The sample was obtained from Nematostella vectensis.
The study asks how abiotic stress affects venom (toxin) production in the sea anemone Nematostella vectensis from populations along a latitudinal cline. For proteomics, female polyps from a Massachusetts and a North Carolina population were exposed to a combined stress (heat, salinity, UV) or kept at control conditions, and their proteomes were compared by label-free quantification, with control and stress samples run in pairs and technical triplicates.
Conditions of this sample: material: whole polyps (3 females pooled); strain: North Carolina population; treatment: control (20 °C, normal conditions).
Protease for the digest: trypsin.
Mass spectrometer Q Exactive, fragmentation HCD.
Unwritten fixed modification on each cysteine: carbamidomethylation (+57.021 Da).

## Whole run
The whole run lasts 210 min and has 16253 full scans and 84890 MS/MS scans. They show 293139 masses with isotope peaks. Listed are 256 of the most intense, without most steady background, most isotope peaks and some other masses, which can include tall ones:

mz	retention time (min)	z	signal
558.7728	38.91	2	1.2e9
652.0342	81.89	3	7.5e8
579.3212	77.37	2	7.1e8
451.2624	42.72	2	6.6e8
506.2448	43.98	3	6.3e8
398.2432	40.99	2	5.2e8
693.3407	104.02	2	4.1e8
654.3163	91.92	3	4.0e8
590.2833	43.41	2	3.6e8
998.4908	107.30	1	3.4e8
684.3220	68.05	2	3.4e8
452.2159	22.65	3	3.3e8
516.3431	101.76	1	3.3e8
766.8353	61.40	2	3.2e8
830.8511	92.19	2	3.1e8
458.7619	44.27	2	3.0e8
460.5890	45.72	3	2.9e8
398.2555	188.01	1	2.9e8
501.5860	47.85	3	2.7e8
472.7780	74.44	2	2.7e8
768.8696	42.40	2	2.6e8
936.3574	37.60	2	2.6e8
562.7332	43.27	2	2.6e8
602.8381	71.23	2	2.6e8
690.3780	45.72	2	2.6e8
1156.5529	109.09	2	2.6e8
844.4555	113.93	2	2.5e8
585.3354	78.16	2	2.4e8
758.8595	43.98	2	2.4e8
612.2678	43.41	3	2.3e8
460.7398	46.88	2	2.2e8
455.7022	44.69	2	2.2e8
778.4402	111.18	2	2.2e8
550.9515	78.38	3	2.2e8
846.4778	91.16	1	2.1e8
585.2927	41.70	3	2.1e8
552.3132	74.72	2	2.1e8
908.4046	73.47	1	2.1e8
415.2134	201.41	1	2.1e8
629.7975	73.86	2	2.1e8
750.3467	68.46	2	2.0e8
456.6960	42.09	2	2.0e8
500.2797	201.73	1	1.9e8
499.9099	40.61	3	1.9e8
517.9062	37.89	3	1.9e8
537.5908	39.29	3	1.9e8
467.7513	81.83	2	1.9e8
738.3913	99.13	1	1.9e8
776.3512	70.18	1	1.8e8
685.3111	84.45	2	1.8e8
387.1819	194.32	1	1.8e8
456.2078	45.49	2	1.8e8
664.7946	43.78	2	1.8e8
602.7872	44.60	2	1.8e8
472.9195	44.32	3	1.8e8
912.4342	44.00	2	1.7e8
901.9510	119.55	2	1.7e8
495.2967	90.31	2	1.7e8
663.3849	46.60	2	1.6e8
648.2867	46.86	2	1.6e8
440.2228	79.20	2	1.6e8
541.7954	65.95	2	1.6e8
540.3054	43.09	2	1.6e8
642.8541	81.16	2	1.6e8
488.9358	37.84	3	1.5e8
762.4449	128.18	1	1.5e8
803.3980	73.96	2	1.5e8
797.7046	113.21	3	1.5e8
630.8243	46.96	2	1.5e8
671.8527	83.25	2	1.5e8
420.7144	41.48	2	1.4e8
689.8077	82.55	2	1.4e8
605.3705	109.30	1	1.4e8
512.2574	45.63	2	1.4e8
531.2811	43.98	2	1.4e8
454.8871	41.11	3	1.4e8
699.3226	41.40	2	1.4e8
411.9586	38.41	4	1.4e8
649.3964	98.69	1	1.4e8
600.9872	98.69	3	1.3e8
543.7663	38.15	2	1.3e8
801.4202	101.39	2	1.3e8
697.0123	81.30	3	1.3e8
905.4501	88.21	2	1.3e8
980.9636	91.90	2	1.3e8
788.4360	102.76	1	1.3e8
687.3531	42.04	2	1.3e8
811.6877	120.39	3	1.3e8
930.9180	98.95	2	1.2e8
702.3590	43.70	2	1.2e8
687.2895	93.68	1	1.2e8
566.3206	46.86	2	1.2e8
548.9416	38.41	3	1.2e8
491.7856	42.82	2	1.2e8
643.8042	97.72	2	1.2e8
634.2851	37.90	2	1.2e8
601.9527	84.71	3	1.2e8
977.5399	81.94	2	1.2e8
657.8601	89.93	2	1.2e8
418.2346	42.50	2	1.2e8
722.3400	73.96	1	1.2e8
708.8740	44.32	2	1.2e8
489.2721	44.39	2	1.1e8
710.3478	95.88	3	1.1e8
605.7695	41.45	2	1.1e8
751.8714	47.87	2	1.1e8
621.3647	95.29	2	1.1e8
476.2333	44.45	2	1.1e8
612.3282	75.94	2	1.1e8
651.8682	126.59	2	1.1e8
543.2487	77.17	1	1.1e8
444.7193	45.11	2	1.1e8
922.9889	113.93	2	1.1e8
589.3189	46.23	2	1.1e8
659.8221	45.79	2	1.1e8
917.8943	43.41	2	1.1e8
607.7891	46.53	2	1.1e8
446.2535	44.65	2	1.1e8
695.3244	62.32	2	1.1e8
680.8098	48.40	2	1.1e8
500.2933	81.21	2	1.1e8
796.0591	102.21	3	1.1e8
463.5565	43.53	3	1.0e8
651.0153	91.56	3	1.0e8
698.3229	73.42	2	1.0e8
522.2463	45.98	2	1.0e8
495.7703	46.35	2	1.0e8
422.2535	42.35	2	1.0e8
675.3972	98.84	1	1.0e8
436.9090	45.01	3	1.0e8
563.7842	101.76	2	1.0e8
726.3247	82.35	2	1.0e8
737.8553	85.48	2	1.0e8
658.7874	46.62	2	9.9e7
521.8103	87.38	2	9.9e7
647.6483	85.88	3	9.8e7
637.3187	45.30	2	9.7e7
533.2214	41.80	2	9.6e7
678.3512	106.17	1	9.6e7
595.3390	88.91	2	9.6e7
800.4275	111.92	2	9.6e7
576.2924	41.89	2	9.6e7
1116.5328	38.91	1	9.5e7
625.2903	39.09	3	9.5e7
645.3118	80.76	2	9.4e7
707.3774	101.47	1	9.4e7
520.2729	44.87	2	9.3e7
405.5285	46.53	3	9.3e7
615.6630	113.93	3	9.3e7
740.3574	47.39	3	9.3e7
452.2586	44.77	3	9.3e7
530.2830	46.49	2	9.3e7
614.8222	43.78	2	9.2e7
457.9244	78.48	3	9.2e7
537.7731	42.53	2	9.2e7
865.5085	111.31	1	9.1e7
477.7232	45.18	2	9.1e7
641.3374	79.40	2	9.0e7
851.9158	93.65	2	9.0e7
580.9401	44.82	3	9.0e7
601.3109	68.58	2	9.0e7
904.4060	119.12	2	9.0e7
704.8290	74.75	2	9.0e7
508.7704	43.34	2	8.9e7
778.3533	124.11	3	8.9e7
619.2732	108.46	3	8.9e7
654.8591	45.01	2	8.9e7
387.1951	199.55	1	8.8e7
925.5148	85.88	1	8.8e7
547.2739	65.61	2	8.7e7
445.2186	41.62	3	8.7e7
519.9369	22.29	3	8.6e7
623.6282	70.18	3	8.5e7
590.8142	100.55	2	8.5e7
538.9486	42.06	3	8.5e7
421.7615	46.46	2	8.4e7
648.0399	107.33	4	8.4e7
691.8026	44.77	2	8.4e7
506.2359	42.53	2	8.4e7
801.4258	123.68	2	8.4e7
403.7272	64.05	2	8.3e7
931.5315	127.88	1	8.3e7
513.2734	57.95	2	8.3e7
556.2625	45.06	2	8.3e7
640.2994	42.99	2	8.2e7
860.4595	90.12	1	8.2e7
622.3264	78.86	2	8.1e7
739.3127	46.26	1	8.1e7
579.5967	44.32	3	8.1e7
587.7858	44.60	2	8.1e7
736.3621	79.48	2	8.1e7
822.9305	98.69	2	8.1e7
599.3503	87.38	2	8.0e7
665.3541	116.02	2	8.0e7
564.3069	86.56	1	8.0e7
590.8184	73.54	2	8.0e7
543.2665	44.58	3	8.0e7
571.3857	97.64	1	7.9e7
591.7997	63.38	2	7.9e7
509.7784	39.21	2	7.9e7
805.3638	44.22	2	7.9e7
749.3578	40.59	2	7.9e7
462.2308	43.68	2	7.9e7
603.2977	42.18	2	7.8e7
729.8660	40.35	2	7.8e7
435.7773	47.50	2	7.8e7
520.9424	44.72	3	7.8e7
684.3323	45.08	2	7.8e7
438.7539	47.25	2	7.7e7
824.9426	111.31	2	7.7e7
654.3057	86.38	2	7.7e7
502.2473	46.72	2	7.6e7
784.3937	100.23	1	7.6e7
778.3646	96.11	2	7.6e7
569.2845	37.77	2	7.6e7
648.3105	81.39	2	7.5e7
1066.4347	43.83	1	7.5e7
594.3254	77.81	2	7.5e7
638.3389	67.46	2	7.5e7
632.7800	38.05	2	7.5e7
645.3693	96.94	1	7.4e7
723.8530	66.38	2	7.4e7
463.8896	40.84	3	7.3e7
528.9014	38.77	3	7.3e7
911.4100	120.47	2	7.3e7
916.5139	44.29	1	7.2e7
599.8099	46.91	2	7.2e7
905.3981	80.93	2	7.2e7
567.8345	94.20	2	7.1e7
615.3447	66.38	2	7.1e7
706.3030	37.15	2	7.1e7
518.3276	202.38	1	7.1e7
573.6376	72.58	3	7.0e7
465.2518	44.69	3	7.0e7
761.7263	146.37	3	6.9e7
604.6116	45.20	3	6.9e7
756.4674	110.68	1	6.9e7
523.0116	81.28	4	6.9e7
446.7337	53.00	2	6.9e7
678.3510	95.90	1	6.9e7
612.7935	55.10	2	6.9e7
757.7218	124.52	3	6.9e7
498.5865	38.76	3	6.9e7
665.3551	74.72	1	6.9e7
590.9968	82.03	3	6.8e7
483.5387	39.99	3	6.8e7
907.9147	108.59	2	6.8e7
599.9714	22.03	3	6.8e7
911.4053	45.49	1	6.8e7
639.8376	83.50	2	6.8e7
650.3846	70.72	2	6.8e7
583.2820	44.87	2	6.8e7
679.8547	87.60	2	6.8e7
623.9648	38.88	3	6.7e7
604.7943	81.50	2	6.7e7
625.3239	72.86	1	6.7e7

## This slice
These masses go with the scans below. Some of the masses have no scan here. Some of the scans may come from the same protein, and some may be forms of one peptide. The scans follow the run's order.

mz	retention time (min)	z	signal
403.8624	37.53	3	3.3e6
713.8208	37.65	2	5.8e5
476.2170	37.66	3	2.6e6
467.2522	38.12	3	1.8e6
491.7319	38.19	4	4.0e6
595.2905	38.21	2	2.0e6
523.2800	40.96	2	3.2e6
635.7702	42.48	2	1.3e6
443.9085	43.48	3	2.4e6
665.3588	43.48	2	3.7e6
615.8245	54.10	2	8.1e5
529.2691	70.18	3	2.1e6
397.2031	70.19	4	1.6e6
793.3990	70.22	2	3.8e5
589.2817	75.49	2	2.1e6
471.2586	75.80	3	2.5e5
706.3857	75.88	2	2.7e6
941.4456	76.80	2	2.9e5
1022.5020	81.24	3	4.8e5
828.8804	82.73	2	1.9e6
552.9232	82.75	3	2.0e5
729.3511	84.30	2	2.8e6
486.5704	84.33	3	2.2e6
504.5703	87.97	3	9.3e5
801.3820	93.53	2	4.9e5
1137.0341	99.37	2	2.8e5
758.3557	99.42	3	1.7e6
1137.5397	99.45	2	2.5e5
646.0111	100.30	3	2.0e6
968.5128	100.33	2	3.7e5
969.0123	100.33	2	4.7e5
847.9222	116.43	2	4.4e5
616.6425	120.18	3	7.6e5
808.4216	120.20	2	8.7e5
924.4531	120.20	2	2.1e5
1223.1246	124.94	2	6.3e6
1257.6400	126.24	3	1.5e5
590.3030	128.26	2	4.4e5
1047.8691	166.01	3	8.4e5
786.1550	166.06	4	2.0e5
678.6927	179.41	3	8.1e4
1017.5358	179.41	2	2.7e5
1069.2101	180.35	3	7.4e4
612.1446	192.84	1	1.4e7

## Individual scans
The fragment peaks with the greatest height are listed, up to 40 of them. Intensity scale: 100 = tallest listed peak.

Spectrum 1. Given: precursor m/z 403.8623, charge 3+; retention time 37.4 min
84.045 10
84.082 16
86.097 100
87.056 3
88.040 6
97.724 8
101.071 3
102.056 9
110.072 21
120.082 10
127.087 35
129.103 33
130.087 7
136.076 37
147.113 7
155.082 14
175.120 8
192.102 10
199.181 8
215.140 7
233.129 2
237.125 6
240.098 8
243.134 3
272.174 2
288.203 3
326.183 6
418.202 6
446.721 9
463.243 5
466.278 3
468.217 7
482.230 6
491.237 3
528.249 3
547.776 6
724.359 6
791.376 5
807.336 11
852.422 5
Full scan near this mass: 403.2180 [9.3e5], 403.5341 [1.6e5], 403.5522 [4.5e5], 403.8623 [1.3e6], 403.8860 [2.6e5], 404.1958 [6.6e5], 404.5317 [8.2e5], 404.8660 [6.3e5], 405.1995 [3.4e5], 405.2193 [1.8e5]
Matches:
- GPYTDNVHHAV (confidence 90%)
Peak identities: y3 326.183, y4 463.243, y7 791.376, y8^2+ 446.721, y9^2+ 528.249, b2 155.082, a2 127.087, Imm-N 87.056, Imm-D 88.040, Imm-H 110.072, Imm-Y 136.076

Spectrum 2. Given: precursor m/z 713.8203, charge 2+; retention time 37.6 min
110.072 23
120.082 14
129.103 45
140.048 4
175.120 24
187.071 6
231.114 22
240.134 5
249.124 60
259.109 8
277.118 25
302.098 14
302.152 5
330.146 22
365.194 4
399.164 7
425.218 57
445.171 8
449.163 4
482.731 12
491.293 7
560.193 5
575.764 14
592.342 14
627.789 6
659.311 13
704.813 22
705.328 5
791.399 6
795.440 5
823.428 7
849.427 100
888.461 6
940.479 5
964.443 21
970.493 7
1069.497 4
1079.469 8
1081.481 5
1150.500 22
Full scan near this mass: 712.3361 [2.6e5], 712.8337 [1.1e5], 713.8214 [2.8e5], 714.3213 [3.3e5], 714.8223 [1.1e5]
Matches:
- EFADDPCTSTKR (confidence 99%)
Peak identities: y1 175.120, y4 491.293, y5 592.342, y7 849.427, y7^2+ 425.218, y8 964.443, y8^2+ 482.731, y9 1079.469, y10 1150.500, y10^2+ 575.764, b2 277.118, b2-H2O 259.109, b3-H2O 330.146, b4-H2O 445.171, b5-H2O 560.193, a2 249.124, precursor-H2O^2+ 704.813, internal AD 187.071, internal ADD 302.098, Imm-F 120.082

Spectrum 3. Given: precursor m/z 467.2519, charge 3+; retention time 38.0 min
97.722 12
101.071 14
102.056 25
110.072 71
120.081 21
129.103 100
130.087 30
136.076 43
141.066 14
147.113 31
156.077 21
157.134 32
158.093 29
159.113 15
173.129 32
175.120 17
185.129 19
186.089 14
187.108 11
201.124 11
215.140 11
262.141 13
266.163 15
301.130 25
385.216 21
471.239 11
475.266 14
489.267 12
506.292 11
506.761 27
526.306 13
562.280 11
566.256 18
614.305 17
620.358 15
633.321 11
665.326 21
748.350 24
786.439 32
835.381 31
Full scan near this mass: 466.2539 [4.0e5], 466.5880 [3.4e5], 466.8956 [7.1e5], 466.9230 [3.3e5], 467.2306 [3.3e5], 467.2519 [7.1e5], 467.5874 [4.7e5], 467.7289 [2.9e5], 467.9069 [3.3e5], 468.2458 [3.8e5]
Matches:
- NAYHKPSINLDK (confidence 99%)
Peak identities: y1 147.113, y2 262.141, y4 489.267, y7 786.439, y9^2+ 526.306, b2 186.089, b5 614.305, y1-H2O 129.103, y1-NH3 130.087, a2 158.093, Imm-H 110.072, Imm-Y 136.076

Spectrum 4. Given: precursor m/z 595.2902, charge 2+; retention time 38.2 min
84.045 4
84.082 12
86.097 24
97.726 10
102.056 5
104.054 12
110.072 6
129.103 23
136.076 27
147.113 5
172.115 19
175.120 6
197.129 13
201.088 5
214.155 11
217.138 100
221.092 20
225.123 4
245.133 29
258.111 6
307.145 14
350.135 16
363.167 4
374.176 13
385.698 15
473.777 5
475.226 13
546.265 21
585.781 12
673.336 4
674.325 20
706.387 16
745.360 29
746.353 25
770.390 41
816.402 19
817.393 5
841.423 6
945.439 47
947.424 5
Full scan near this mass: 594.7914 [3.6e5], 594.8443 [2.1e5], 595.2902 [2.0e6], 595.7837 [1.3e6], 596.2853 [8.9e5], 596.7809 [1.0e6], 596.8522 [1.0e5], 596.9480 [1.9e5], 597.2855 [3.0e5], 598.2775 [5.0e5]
Matches:
- MIEAAQAGNER (confidence 99%)
Peak identities: y1 175.120, y4 475.226, y5 546.265, y6 674.325, y7 745.360, y8 816.402, y9 945.439, b2 245.133, b3 374.176, a2 217.138, internal EA 201.088, Imm-E-H2O 84.045, Imm-L/I 86.097, Imm-E 102.056, Imm-M 104.054

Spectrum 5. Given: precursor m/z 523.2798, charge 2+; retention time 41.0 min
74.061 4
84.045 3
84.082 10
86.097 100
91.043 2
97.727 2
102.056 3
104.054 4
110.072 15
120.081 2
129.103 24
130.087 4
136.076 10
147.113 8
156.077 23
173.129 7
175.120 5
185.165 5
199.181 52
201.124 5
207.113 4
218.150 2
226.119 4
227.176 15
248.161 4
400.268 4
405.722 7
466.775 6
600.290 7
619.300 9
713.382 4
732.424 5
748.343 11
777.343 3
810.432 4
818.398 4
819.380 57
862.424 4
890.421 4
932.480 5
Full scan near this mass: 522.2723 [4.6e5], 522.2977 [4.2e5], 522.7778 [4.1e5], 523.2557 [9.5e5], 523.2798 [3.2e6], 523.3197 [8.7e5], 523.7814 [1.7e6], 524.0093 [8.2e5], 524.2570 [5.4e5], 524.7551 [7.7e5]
Matches:
- IIAECNAVR (confidence 85%)
Peak identities: y1 175.120, y5 619.300, y6 748.343, y7 819.380, b2 227.176, a2 199.181, Imm-E-H2O 84.045, Imm-L/I 86.097, Imm-E 102.056

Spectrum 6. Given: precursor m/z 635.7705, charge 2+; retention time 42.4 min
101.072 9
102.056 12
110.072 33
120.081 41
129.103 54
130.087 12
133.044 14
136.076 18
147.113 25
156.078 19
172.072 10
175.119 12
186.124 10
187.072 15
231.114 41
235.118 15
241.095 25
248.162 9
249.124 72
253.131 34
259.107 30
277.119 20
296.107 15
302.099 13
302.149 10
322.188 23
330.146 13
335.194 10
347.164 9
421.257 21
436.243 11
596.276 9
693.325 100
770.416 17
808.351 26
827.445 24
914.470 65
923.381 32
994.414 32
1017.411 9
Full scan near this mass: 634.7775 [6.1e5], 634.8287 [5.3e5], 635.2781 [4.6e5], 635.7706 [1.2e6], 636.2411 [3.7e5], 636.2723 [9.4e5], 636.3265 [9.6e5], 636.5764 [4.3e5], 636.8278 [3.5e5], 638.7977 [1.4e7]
Compared with scan 2, the neutral mass is about 156.10 Da lighter. Recurring here: scan 2's b2. Moved by the same mass, divided by the ion's charge: scan 2's y4 to 335.194 (y3 here), y5 to 436.243 (y4 here), y7 to 693.325 (y6 here), y7^2+ to 347.164 (y6^2+ here), y8 to 808.351 (y7 here).
Matches:
- EFADDPCTSTK (confidence 99%)
Peak identities: y1 147.113, y2 248.162, y3 335.194, y4 436.243, y5 596.276, y6 693.325, y6^2+ 347.164, y7 808.351, y8 923.381, y9 994.414, b2 277.119, y1-H2O 129.103, y1-NH3 130.087, b2-H2O 259.107, b3-H2O 330.146, a1 102.056, a2 249.124, internal AD 187.072, internal ADD 302.099, Imm-F 120.081, Imm-C(cam) 133.044

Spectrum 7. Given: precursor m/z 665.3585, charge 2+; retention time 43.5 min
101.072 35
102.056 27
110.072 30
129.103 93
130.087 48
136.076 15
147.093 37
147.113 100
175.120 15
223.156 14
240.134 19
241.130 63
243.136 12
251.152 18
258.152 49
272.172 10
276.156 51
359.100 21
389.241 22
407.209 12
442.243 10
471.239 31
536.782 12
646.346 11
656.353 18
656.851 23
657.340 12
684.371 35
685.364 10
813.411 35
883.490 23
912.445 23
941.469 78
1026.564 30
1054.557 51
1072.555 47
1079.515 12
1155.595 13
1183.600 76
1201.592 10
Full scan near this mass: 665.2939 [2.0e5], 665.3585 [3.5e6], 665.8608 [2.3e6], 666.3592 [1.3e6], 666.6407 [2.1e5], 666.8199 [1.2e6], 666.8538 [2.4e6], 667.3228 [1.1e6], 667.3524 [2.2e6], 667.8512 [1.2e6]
Matches:
- TRPSLEEQLEK (confidence 99%)
Peak identities: y1 147.113, y2 276.156, y3 389.241, y5 646.346, y9 1072.555, y9^2+ 536.782, b4 442.243, b6 684.371, b7 813.411, b7^2+ 407.209, b8 941.469, b8^2+ 471.239, b9 1054.557, b10 1183.600, y1-H2O 129.103, y1-NH3 130.087, b2-NH3 241.130, a9 1026.564, precursor-H2O^2+ 656.353, internal LE 243.136, Imm-Q 101.072, Imm-E 102.056, precursor-H2O^2+ iso1 656.851

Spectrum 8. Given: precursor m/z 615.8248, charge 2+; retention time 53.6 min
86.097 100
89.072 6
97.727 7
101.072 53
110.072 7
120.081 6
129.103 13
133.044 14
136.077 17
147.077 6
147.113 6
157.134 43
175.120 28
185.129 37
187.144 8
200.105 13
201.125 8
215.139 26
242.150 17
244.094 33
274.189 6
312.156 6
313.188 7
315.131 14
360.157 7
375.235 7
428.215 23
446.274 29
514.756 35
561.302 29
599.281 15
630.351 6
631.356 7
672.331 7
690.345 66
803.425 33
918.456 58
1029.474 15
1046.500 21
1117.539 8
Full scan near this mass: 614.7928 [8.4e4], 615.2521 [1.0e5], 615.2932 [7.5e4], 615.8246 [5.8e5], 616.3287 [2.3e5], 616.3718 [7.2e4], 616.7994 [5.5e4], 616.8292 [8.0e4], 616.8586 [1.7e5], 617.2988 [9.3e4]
Matches:
- LAQDIEDATVR (confidence 99%)
Peak identities: y1 175.120, y2 274.189, y3 375.235, y4 446.274, y5 561.302, y6 690.345, y7 803.425, y8 918.456, b2 185.129, b3 313.188, b4 428.215, y6-H2O 672.331, y9-H2O^2+ 514.756, a2 157.134, internal AQ 200.105, internal TV 201.125, internal QD 244.094, internal AQD 315.131, Imm-L/I 86.097, Imm-Q 101.072

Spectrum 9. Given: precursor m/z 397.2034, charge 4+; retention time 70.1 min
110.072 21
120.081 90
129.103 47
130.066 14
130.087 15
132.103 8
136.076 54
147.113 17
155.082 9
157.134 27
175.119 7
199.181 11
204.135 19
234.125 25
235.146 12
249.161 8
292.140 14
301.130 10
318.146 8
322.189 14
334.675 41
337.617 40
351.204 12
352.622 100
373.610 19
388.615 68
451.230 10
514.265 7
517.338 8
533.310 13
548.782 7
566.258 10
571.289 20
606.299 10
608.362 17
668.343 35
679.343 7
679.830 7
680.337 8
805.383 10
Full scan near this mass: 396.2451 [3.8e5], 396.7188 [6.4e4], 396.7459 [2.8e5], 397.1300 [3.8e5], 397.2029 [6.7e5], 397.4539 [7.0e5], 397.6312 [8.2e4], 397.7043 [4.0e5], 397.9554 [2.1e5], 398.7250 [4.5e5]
Matches:
- INFDKYHPGYFGK (confidence 99%)
Peak identities: y1 147.113, y2 204.135, y3 351.204, y4 514.265, y5 571.289, y6 668.343, y6^2+ 334.675, y9^2+ 548.782, y10^2+ 606.299, y11^2+ 679.830, y1-H2O 129.103, y1-NH3 130.087, internal PG 155.082, internal HPG 292.140, internal YH 301.130, internal PGY 318.146, Imm-H 110.072, Imm-F 120.081, Imm-Y 136.076, y11^2+ iso1 680.337

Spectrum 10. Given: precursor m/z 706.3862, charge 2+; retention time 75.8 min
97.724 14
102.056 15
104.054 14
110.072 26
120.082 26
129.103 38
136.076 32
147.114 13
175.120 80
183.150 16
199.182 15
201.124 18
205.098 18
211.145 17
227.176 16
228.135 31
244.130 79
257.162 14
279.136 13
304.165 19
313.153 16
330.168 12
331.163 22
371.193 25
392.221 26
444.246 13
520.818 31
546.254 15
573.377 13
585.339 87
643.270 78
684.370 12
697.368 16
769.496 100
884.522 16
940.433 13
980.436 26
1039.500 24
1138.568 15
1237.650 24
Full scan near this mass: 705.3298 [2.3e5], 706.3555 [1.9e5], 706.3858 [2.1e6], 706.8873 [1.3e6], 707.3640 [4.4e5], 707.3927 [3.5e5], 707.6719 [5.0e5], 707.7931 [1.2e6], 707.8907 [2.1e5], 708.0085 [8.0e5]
Matches:
- [+42.0106]-AEERDPVTVVVR (confidence 99%)
Peak identities: y1 175.120, y5 573.377, y7 769.496, y8 884.522, y9^2+ 520.818, y10^2+ 585.339, b5 643.270, b8 940.433, b9 1039.500, b10 1138.568, b11 1237.650, y2-NH3 257.162, precursor-H2O^2+ 697.368, internal VT 201.124, Imm-E 102.056

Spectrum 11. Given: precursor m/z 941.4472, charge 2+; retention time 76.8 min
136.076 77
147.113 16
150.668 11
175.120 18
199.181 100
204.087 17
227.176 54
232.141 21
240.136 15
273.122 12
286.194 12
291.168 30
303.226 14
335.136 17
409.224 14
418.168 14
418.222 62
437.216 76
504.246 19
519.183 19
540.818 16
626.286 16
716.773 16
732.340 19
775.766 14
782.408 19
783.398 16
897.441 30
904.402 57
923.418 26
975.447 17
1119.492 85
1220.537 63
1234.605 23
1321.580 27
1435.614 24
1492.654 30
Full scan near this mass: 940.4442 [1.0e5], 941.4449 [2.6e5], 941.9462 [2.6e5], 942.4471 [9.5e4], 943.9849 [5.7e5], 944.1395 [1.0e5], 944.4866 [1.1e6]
Matches:
- IIYGNTTGSAGDQADWGR (confidence 99%)
Peak identities: y1 175.120, y2 232.141, y3 418.222, y6 732.340, y8 904.402, y9 975.447, y11 1119.492, y12 1220.537, y13 1321.580, y14 1435.614, y15 1492.654, b2 227.176, a2 199.181, internal GNT 273.122, internal YGN 335.136, Imm-Y 136.076

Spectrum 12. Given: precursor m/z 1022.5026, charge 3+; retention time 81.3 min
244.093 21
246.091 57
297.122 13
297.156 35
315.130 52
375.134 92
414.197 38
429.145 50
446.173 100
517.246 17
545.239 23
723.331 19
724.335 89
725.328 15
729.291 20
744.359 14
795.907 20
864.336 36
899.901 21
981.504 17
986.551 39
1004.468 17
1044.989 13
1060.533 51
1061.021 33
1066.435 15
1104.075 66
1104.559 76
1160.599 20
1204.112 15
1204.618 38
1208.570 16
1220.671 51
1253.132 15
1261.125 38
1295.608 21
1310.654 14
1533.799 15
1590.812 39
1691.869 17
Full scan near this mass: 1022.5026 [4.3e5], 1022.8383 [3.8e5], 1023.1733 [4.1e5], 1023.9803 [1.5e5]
Matches:
- MNEAVNSISGTAQATGPSEPHPLETSGALAK (confidence 90%)
Peak identities: y10 986.551, y12 1220.671, y15 1533.799, y16 1590.812, y16^2+ 795.907, y17 1691.869, y20^2+ 981.504, y22^2+ 1060.533, y24^2+ 1160.599, y25^2+ 1204.112, y26^2+ 1261.125, y27^2+ 1310.654, b2 246.091, b3 375.134, b4 446.173, b5 545.239, b4-NH3 429.145, b7-NH3 729.291, b26-NH3^2+ 1295.608, a5 517.246, internal NE 244.093, internal NEA-H2O 297.122, internal NEA 315.130, internal NEAV 414.197, y25^2+ iso1 1204.618

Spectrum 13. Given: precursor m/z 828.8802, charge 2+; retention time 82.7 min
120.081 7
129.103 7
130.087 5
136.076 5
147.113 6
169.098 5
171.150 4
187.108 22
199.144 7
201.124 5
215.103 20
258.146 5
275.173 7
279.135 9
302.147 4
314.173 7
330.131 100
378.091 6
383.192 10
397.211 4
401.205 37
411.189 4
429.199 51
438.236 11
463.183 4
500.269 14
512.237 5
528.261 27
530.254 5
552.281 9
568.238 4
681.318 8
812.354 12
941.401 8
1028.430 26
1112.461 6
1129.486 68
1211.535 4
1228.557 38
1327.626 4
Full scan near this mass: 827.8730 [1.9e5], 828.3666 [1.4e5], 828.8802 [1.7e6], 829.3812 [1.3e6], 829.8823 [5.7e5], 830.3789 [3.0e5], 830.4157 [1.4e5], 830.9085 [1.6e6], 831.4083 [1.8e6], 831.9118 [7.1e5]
Matches:
- VDDVVTSEMENYQK (confidence 99%)
Peak identities: y1 147.113, y2 275.173, y3 438.236, y4 552.281, y5 681.318, y6 812.354, y7 941.401, y8 1028.430, y9 1129.486, y10 1228.557, y11 1327.626, b2 215.103, b3 330.131, b4 429.199, b5 528.261, y1-H2O 129.103, y1-NH3 130.087, y2-NH3 258.146, y9-NH3 1112.461, y10-NH3 1211.535, b4-H2O 411.189, a2 187.108, a4 401.205, internal VV-CO 171.150, internal VV 199.144, internal VT 201.124, internal DVV 314.173, Imm-Y 136.076

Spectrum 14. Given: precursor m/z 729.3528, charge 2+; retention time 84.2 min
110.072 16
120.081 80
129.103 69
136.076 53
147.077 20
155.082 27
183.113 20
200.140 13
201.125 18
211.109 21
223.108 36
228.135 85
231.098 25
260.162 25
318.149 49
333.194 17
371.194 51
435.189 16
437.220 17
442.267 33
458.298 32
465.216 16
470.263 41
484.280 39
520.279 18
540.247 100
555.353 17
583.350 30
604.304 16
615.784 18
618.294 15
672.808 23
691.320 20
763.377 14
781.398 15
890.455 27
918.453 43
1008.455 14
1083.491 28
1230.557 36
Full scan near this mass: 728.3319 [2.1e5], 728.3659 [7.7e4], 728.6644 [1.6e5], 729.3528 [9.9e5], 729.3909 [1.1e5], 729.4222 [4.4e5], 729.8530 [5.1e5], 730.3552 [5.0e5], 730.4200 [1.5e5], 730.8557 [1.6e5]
Against scan 9, this peptide measures about 128.09 Da lighter. Shifted by that mass, divided by the ion's charge: that scan's y3 to 223.108 (y2 here), y6 to 540.247 (y5 here), y11^2+ to 615.784 (y10^2+ here).
Matches:
- INFDKYHPGYFG (confidence 99%)
Peak identities: y2 223.108, y5 540.247, y9 1083.491, y10 1230.557, y10^2+ 615.784, y11^2+ 672.808, b2 228.135, b6 781.398, b7 918.453, b10^2+ 618.294, b2-NH3 211.109, b6-H2O 763.377, a2 200.140, a7 890.455, internal PG 155.082, internal PGYF 465.216, Imm-H 110.072, Imm-F 120.081, Imm-Y 136.076

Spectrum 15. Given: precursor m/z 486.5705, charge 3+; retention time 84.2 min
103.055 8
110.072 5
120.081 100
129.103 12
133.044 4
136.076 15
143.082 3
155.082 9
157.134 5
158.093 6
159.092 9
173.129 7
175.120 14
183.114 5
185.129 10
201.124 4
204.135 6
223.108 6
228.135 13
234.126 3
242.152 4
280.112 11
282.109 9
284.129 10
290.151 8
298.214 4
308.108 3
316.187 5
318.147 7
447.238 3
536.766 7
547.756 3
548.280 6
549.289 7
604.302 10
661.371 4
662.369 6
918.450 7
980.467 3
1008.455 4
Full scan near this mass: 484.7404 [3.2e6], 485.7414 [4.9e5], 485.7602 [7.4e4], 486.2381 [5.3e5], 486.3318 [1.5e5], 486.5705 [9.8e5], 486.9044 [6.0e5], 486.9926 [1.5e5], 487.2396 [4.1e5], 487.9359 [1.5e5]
Same neutral mass as scan 14, at another charge and at about the same time. Shared peaks include that scan's b2, b7 and y2.
Matches:
- INFDKYHPGYFG (confidence 60%)
Peak identities: y2 223.108, b2 228.135, b7 918.450, b9^2+ 536.766, internal PG 155.082, internal PGY 318.147, Imm-H 110.072, Imm-F 120.081, Imm-Y 136.076

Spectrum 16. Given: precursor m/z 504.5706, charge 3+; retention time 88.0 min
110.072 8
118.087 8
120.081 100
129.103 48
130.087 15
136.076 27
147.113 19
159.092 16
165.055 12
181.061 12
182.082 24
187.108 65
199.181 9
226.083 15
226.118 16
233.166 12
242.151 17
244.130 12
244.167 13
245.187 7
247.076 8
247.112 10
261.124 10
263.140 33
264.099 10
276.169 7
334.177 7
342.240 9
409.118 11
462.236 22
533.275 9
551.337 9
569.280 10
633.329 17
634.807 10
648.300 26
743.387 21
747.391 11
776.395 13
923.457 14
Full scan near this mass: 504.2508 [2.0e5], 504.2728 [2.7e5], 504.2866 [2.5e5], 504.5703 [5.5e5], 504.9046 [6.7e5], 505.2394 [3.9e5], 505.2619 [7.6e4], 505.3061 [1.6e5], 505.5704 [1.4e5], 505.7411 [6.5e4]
Matches:
- ENMDVFKDAWEK (confidence 99%)
Peak identities: y1 147.113, y3 462.236, y4 533.275, y5 648.300, y6 776.395, y7 923.457, y9^2+ 569.280, y10^2+ 634.807, y1-H2O 129.103, y1-NH3 130.087, b2-H2O 226.083, Imm-F 120.081, Imm-W 159.092

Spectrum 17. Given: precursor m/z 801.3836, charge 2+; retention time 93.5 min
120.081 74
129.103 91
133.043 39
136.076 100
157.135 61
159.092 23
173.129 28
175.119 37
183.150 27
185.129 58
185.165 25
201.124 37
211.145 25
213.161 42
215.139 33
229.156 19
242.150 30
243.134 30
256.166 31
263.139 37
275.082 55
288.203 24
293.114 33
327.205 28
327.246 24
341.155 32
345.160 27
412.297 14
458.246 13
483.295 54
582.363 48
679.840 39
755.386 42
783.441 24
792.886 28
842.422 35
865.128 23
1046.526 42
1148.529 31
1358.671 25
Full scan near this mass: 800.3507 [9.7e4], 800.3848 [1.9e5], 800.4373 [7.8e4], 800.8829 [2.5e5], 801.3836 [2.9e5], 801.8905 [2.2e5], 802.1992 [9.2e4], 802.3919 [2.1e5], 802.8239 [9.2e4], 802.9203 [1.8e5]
Matches: unknown

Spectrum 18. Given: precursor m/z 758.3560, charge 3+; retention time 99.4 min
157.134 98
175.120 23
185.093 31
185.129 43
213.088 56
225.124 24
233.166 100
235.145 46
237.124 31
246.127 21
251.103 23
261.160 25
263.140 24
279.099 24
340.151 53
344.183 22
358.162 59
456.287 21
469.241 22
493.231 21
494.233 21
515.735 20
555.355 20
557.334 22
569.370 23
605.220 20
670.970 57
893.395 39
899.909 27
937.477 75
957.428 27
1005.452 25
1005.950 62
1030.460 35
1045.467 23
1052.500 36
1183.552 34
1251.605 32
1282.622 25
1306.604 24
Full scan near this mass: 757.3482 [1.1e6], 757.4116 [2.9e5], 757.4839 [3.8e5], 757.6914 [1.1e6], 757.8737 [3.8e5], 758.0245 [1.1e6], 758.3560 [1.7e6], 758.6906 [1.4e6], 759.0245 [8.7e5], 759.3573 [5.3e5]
Matches:
- ALDDFDSQVVMDPASYSEKR (confidence 90%)
Peak identities: y1 175.120, y8 937.477, y8^2+ 469.241, y9 1052.500, y10 1183.552, y11 1282.622, b2 185.129, a2 157.134

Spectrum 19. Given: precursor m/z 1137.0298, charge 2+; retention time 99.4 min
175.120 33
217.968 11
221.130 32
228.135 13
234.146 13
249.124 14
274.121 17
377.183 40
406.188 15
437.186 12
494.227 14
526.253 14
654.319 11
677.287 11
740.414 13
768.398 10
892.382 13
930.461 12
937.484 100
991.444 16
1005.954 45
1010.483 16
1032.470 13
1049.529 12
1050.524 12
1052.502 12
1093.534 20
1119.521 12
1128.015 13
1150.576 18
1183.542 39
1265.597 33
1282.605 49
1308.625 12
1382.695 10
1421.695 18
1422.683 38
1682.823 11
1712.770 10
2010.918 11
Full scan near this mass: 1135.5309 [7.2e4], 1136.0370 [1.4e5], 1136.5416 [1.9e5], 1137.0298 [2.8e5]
The same neutral mass as scan 18, in a different charge state and at about the same time. Shared peaks include scan 18's y1, y8, y9, y10 and y11.
Matches:
- ALDDFDSQVVMDPASYSEKR (confidence 90%)
Peak identities: y1 175.120, y8 937.484, y9 1052.502, y10 1183.542, y11 1282.605, b6 677.287, b8 892.382, b9 991.444, y11-NH3 1265.597, precursor-H2O^2+ 1128.015

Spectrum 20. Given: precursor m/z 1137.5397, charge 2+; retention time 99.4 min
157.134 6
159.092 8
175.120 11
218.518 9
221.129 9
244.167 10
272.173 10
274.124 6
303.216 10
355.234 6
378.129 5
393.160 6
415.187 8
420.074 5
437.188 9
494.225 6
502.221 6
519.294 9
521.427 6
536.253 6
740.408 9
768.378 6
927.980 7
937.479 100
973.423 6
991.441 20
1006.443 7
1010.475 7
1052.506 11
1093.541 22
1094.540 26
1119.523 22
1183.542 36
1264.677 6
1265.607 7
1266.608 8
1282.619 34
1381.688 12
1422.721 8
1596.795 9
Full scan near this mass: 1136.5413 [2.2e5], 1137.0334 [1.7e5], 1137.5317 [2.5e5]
Matches:
- ALDDFDSQVVMDPASYSEKR via the M+1 peak (confidence 99%)
Peak identities: y1 175.120, y2 303.216, y4 519.294, y8 937.479, y9 1052.506, y10 1183.542, y11 1282.619, y12 1381.688, b4 415.187, b9 991.441, b9-H2O 973.423, a2 157.134, internal DDF 378.129

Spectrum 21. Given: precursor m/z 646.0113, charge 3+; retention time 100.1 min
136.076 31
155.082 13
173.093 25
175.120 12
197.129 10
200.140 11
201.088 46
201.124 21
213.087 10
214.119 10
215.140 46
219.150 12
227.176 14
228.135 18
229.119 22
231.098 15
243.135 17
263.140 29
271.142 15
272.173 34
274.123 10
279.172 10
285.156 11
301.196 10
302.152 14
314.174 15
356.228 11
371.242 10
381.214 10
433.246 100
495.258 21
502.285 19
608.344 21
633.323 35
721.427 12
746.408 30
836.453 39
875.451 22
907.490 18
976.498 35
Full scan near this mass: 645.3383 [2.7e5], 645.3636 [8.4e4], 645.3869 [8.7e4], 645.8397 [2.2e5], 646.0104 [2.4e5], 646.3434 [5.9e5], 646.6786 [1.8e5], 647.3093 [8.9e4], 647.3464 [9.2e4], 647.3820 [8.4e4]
Matches:
- LKDLEGASNTADLLNSFK (confidence 90%)
Peak identities: y3 381.214, y4 495.258, y5 608.344, y6 721.427, y7 836.453, y8 907.490

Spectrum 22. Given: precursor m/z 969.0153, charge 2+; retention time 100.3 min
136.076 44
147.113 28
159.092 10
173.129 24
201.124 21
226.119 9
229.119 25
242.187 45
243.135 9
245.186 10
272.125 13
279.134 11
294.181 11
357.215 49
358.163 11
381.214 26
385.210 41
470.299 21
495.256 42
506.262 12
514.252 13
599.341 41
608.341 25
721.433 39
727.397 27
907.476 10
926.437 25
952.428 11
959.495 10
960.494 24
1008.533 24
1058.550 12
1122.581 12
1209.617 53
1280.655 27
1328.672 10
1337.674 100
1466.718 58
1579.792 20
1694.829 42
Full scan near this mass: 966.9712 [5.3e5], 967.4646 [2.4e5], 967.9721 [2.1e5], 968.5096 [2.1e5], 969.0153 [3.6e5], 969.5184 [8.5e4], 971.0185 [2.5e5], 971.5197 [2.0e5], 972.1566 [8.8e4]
Matches:
- LKDLEGASNTADLLNSFK via the M+1 peak (confidence 99%)
Peak identities: y1 147.113, y2 294.181, y3 381.214, y4 495.256, y5 608.341, y6 721.433, y9 1008.533, y10 1122.581, y11 1209.617, y12 1280.655, y13 1337.674, y14 1466.718, y15 1579.792, y16 1694.829, b2 242.187, b3 357.215, b4 470.299, b5 599.341, b7 727.397, b13 1328.672, b10-H2O^2+ 506.262, precursor-H2O^2+ 959.495, internal DL-CO 201.124, internal DL 229.119, internal LE 243.135, internal DLE 358.163

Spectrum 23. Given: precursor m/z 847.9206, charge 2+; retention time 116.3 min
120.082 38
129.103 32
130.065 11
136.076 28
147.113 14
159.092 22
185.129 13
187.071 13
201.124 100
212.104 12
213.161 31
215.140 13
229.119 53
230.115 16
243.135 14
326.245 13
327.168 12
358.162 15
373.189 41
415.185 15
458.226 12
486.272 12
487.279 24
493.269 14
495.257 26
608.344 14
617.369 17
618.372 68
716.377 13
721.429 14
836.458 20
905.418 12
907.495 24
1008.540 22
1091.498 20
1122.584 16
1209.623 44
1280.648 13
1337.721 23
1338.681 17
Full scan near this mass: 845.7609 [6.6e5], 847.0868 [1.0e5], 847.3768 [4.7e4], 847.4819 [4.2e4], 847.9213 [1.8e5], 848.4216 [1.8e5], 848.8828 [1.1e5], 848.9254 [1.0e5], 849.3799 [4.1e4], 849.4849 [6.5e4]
Against scan 21, this peptide measures about 241.19 Da lighter. Recurring here: that scan's y4, y5, y6, y7 and y8.
Matches:
- DLEGASNTADLLNSFK (confidence 99%)
Peak identities: y1 147.113, y4 495.257, y5 608.344, y6 721.429, y7 836.458, y8 907.495, y9 1008.540, y10 1122.584, y11 1209.623, y12 1280.648, b2 229.119, b3 358.162, b4 415.185, y1-H2O 129.103, a2 201.124, internal EG 187.071, internal LE-CO 215.140, internal LE 243.135, Imm-F 120.082

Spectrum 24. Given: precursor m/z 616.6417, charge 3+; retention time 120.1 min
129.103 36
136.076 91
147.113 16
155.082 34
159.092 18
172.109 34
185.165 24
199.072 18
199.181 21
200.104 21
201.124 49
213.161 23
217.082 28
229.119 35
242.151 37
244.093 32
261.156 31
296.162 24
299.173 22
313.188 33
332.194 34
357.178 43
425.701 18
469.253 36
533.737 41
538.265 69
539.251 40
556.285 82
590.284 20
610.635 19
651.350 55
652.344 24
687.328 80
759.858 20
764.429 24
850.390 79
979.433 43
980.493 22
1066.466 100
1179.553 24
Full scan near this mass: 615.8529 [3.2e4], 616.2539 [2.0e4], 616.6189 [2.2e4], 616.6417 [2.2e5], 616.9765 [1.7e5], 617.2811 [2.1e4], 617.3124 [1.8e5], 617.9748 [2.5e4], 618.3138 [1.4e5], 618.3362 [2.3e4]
Matches:
- QALQDLLSEYMSHAGGK (confidence 99%)
Peak identities: y1 147.113, y3 261.156, y4 332.194, y5 469.253, y6 556.285, y7 687.328, y8 850.390, y8^2+ 425.701, y9 979.433, y10 1066.466, y10^2+ 533.737, y11 1179.553, y11^2+ 590.284, b2 200.104, b3 313.188, y1-H2O 129.103, y14-NH3^2+ 759.858, b3-NH3 296.162, b5-H2O 538.265, b5-NH3 539.251, b6-H2O 651.350, b7-H2O 764.429, a2 172.109, precursor-H2O^3+ 610.635, internal SE-H2O 199.072, internal LS 201.124, internal SE 217.082, internal DL 229.119, internal LQ 242.151, internal QD 244.093, internal LQD 357.178, Imm-Y 136.076

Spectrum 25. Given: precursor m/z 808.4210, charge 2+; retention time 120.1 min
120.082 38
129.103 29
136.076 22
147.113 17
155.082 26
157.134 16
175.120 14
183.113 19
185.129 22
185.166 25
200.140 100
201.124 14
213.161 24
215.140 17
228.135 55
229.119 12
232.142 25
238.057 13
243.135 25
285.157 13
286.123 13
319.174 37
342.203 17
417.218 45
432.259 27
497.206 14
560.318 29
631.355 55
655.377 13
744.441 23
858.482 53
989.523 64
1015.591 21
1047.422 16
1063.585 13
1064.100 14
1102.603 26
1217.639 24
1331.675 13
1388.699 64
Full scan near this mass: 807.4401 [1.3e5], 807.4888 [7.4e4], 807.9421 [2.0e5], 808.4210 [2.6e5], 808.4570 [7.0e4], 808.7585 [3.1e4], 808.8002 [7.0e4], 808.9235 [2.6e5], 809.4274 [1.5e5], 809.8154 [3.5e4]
Matches:
- NLGNDLMNLAQLSGR (confidence 99%)
Peak identities: y1 175.120, y2 232.142, y3 319.174, y4 432.259, y5 560.318, y6 631.355, y7 744.441, y8 858.482, y9 989.523, y10 1102.603, y11 1217.639, y12 1331.675, y13 1388.699, b2 228.135, b3 285.157, b5-NH3 497.206, a2 200.140, internal LA-CO 157.134, internal LS-H2O 183.113, internal LA 185.129, internal LS 201.124, internal DL 229.119

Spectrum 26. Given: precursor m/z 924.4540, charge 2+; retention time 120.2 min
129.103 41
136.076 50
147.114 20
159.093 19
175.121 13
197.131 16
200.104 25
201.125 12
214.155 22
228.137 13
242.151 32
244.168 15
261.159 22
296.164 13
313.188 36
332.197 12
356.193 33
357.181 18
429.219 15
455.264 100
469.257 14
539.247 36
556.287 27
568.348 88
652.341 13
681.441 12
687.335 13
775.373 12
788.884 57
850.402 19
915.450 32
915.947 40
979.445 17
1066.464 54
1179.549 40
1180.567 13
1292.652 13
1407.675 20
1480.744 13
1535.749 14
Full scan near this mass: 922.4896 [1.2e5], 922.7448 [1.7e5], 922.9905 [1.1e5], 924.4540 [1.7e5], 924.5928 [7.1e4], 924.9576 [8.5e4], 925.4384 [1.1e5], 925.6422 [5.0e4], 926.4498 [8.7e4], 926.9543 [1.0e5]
The same neutral mass as scan 24, at another charge and at about the same time. Shared peaks include that scan's y4, y5, y6, y7, y8, y9, y10 and y11.
Matches:
- QALQDLLSEYMSHAGGK (confidence 99%)
Peak identities: y1 147.114, y3 261.159, y4 332.197, y5 469.257, y6 556.287, y7 687.335, y8 850.402, y9 979.445, y10 1066.464, y11 1179.549, y12 1292.652, y13 1407.675, y14 1535.749, b2 200.104, b3 313.188, y1-H2O 129.103, b3-NH3 296.164, b5-NH3 539.247, b6-NH3 652.341, precursor-H2O^2+ 915.450, precursor-NH3^2+ 915.947, internal LS 201.125, internal LQ-CO 214.155, internal LQ 242.151, internal LQD 357.181, Imm-Y 136.076

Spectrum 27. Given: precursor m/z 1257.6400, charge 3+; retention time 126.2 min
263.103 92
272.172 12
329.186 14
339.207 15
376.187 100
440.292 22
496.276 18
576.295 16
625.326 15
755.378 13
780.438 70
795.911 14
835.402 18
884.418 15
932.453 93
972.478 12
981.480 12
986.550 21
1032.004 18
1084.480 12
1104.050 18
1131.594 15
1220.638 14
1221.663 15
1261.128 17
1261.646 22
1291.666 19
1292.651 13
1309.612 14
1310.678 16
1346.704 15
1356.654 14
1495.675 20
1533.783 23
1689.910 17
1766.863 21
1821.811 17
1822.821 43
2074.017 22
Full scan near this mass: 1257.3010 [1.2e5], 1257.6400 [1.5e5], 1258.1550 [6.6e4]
Matches:
- DFIISQMNEAVNSISGTAQATGPSEPHPLETSGALAK via the M+2 peak (confidence 85%)
Peak identities: y10 986.550, y15 1533.783, y16^2+ 795.911, y23^2+ 1104.050, y26^2+ 1261.128, y27^2+ 1310.678, b2 263.103, b3 376.187, b5 576.295, b7 835.402

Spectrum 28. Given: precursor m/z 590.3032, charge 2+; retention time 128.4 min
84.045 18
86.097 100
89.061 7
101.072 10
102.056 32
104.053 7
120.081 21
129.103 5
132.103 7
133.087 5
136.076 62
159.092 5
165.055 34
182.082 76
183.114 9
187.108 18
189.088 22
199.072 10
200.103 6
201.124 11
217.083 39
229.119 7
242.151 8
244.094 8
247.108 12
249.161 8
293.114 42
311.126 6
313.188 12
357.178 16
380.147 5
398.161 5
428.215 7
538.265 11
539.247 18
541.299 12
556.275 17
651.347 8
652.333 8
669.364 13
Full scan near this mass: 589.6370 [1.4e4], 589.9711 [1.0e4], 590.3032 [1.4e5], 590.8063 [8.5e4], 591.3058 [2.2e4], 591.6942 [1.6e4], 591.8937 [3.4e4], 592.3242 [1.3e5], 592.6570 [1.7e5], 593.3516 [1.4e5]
Compared with scan 26, this peptide measures about 668.30 Da lighter. The peaks in common include that scan's b2 and b3. Moved by the same mass: scan 26's y10 to 398.161 (y3 here).
Matches:
- QALQDLLSEY (confidence 99%)
Peak identities: y1 182.082, y2 311.126, y3 398.161, b2 200.103, b3 313.188, b5 556.275, b6 669.364, y2-H2O 293.114, y3-H2O 380.147, b5-H2O 538.265, b5-NH3 539.247, b6-H2O 651.347, b6-NH3 652.333, a1 101.072, internal LS-H2O 183.114, internal SE-CO 189.088, internal SE-H2O 199.072, internal LS 201.124, internal SE 217.083, internal DL 229.119, internal LQ 242.151, internal QD 244.094, internal LQD 357.178, internal ALQD 428.215, Imm-E-H2O 84.045, Imm-L/I 86.097, Imm-E 102.056, Imm-Y 136.076

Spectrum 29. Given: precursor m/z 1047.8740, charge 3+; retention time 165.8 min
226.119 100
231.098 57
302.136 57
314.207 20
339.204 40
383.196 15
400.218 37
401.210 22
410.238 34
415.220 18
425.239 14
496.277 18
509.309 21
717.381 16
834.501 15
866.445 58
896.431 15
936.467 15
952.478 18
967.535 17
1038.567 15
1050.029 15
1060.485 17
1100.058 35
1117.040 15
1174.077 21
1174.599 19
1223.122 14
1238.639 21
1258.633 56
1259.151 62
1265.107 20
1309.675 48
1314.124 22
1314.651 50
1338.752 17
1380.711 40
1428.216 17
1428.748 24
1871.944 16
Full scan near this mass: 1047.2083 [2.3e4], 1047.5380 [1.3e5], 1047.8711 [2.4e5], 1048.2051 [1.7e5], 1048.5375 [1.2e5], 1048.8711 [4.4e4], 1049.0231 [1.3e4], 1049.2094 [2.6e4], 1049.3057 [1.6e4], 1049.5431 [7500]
Matches:
- VLTEAVDDVTN[+0.9840]IDDFLAAAEAHILEDVNK (confidence 45%)
- VLTEAVDDVTNIDDFLAAAEAHILEDVNK via the M+1 peak (confidence 45%)
Peak identities (best match): y6 717.381, y8 967.535, y9 1038.567, y11 1238.639, y12 1309.675, y13 1380.711, y19^2+ 1050.029, y23^2+ 1265.107, y24^2+ 1314.651, b3 314.207, b4-H2O 425.239, b5-H2O 496.277, internal TEA 302.136, internal LTEA 415.220

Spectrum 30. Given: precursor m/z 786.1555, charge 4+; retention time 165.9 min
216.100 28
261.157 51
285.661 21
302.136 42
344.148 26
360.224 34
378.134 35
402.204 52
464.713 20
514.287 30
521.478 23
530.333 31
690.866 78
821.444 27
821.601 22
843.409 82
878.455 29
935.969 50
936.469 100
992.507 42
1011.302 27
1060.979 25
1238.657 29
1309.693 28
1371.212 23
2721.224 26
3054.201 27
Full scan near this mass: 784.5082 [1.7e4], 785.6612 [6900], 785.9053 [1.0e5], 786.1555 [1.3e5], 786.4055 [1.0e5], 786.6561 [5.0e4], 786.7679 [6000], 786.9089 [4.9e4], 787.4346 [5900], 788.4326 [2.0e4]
Matches:
- VLTEAVDDVTNIDDFLAAAEAHILEDVNK via the M+1 peak (confidence 90%)
Peak identities: y2 261.157, y3 360.224, y11 1238.657, y12 1309.693, y13^2+ 690.866, y16^2+ 878.455, y17^2+ 935.969, y18^2+ 992.507, b5 514.287, b8 843.409, internal TN 216.100, internal TEA 302.136, internal IDD 344.148, internal DDF 378.134, y17^2+ iso1 936.469

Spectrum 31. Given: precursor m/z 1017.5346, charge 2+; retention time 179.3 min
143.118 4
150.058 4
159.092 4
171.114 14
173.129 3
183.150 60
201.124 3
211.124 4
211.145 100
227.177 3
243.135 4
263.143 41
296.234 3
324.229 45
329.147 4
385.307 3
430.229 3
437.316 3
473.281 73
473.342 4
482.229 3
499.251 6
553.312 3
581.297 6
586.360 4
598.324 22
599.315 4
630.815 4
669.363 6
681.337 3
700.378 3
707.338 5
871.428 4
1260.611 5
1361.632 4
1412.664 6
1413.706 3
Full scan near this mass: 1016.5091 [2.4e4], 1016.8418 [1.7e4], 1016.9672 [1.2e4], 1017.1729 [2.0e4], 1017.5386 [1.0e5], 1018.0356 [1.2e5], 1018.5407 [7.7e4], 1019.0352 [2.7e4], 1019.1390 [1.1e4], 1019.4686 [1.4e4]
Matches:
- AVVDNVADSFLETSLPLLM (confidence 99%)
Peak identities: y1 150.058, y2 263.143, y4 473.281, y5 586.360, b2 171.114, b5 499.251, b6 598.324, b7 669.363, b9 871.428, b12 1260.611, b13 1361.632, b5-NH3 482.229, b6-NH3 581.297, a2 143.118, internal SL-CO 173.129, internal LP-CO 183.150, internal SL 201.124, internal LP 211.145, internal LL 227.177, internal LE 243.135, internal LPL 324.229, internal VDN 329.147, internal LPLL 437.316

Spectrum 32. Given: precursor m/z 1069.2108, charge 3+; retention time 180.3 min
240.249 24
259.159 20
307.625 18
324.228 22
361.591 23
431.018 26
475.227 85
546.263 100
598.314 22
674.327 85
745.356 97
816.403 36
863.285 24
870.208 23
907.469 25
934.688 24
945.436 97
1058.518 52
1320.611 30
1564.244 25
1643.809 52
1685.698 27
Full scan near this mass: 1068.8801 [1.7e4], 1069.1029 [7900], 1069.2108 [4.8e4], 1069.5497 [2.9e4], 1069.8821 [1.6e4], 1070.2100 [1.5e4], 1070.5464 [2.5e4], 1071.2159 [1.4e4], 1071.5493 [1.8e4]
Matches:
- AVVDNVADSFLETSLPLLMMIEAAQAGNER via the M+1 peak (confidence 90%)
Peak identities: y4 475.227, y5 546.263, y6 674.327, y7 745.356, y8 816.403, y9 945.436, y10 1058.518, y12 1320.611, y15 1643.809, b6 598.314, internal LPL 324.228

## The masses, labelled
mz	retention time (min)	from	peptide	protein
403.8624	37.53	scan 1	GPYTDNVHHAV	Catenin alpha (A7RIF5)
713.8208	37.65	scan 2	EFADDPCTSTKR	Catenin alpha (A7RIF5)
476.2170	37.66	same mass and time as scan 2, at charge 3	EFADDPCTSTKR	Catenin alpha (A7RIF5)
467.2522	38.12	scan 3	NAYHKPSINLDK	Large ribosomal subunit protein uL15 (A7RLF6)
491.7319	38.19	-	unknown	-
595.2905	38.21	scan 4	MIEAAQAGNER	Catenin alpha (A7RIF5)
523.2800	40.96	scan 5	IIAECNAVR	Catenin alpha (A7RIF5)
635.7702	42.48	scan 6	EFADDPCTSTK	Catenin alpha (A7RIF5)
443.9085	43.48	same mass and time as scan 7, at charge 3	TRPSLEEQLEK	Catenin alpha (A7RIF5)
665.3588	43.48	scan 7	TRPSLEEQLEK	Catenin alpha (A7RIF5)
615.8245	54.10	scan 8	LAQDIEDATVR	Catenin alpha (A7RIF5)
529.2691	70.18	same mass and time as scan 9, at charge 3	INFDKYHPGYFGK	Large ribosomal subunit protein uL15 (A7RLF6)
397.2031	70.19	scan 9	INFDKYHPGYFGK	Large ribosomal subunit protein uL15 (A7RLF6)
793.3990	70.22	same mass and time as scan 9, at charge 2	INFDKYHPGYFGK	Large ribosomal subunit protein uL15 (A7RLF6)
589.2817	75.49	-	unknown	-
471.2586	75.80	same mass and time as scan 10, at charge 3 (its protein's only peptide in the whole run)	[+42.0106]-AEERDPVTVVVR	Uncharacterized protein (A7S4F2) (rests on one peptide)
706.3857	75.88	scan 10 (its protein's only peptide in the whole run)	[+42.0106]-AEERDPVTVVVR	Uncharacterized protein (A7S4F2) (rests on one peptide)
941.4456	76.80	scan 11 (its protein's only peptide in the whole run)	IIYGNTTGSAGDQADWGR	Piwi2 (A0A286RTI8) (rests on one peptide)
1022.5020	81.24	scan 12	MNEAVNSISGTAQATGPSEPHPLETSGALAK	Catenin alpha (A7RIF5)
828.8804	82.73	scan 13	VDDVVTSEMENYQK	Catenin alpha (A7RIF5)
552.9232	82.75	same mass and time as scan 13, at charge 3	VDDVVTSEMENYQK	Catenin alpha (A7RIF5)
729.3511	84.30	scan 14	INFDKYHPGYFG	Large ribosomal subunit protein uL15 (A7RLF6)
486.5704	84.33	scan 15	INFDKYHPGYFG (uncertain)	Large ribosomal subunit protein uL15 (A7RLF6), if the peptide is right
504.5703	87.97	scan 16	ENMDVFKDAWEK	Catenin alpha (A7RIF5)
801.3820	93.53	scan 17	unknown	-
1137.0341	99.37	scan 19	ALDDFDSQVVMDPASYSEKR	Catenin alpha (A7RIF5)
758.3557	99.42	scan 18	ALDDFDSQVVMDPASYSEKR	Catenin alpha (A7RIF5)
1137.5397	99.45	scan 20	ALDDFDSQVVMDPASYSEKR via the M+1 peak	Catenin alpha (A7RIF5)
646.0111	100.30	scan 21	LKDLEGASNTADLLNSFK	Catenin alpha (A7RIF5)
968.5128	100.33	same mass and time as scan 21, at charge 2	LKDLEGASNTADLLNSFK	Catenin alpha (A7RIF5)
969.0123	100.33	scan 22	LKDLEGASNTADLLNSFK via the M+1 peak	Catenin alpha (A7RIF5)
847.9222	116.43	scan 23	DLEGASNTADLLNSFK	Catenin alpha (A7RIF5)
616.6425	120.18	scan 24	QALQDLLSEYMSHAGGK	Catenin alpha (A7RIF5)
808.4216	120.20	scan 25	NLGNDLMNLAQLSGR	Catenin alpha (A7RIF5)
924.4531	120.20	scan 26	QALQDLLSEYMSHAGGK	Catenin alpha (A7RIF5)
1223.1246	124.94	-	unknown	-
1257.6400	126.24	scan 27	DFIISQMNEAVNSISGTAQATGPSEPHPLETSGALAK via the M+2 peak	Catenin alpha (A7RIF5)
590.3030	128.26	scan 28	QALQDLLSEY	Catenin alpha (A7RIF5)
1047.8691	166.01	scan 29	VLTEAVDDVTN[+0.9840]IDDFLAAAEAHILEDVNK (uncertain)	Catenin alpha (A7RIF5)
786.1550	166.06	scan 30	VLTEAVDDVTNIDDFLAAAEAHILEDVNK via the M+1 peak	Catenin alpha (A7RIF5)
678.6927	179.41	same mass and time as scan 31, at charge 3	AVVDNVADSFLETSLPLLM	Catenin alpha (A7RIF5)
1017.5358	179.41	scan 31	AVVDNVADSFLETSLPLLM	Catenin alpha (A7RIF5)
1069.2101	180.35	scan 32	AVVDNVADSFLETSLPLLMMIEAAQAGNER via the M+1 peak	Catenin alpha (A7RIF5)
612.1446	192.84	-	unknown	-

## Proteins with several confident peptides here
- Scans 1, 2, 4, 5, 6, 7, 8, 12, 13, 16, 18, 19, 20, 21, 22, 23, 24, 25, 26, 27, 28, 29, 30, 31 and 32: 20 peptides of Catenin alpha (NEMVEDRAFT_v1g82641, A7RIF5). These scans cover residues 46-56, 95-106, 146-178, 227-294, 316-341, 371-400, 468-479, 483-511 and 538-562 of its 628 residues.
- Scans 3, 9 and 14: 3 peptides of Large ribosomal subunit protein uL15 (NEMVEDRAFT_v1g85854, A7RLF6). These scans cover residues 29-41 and 52-63 of its 134 residues. Scan 15 may belong here too.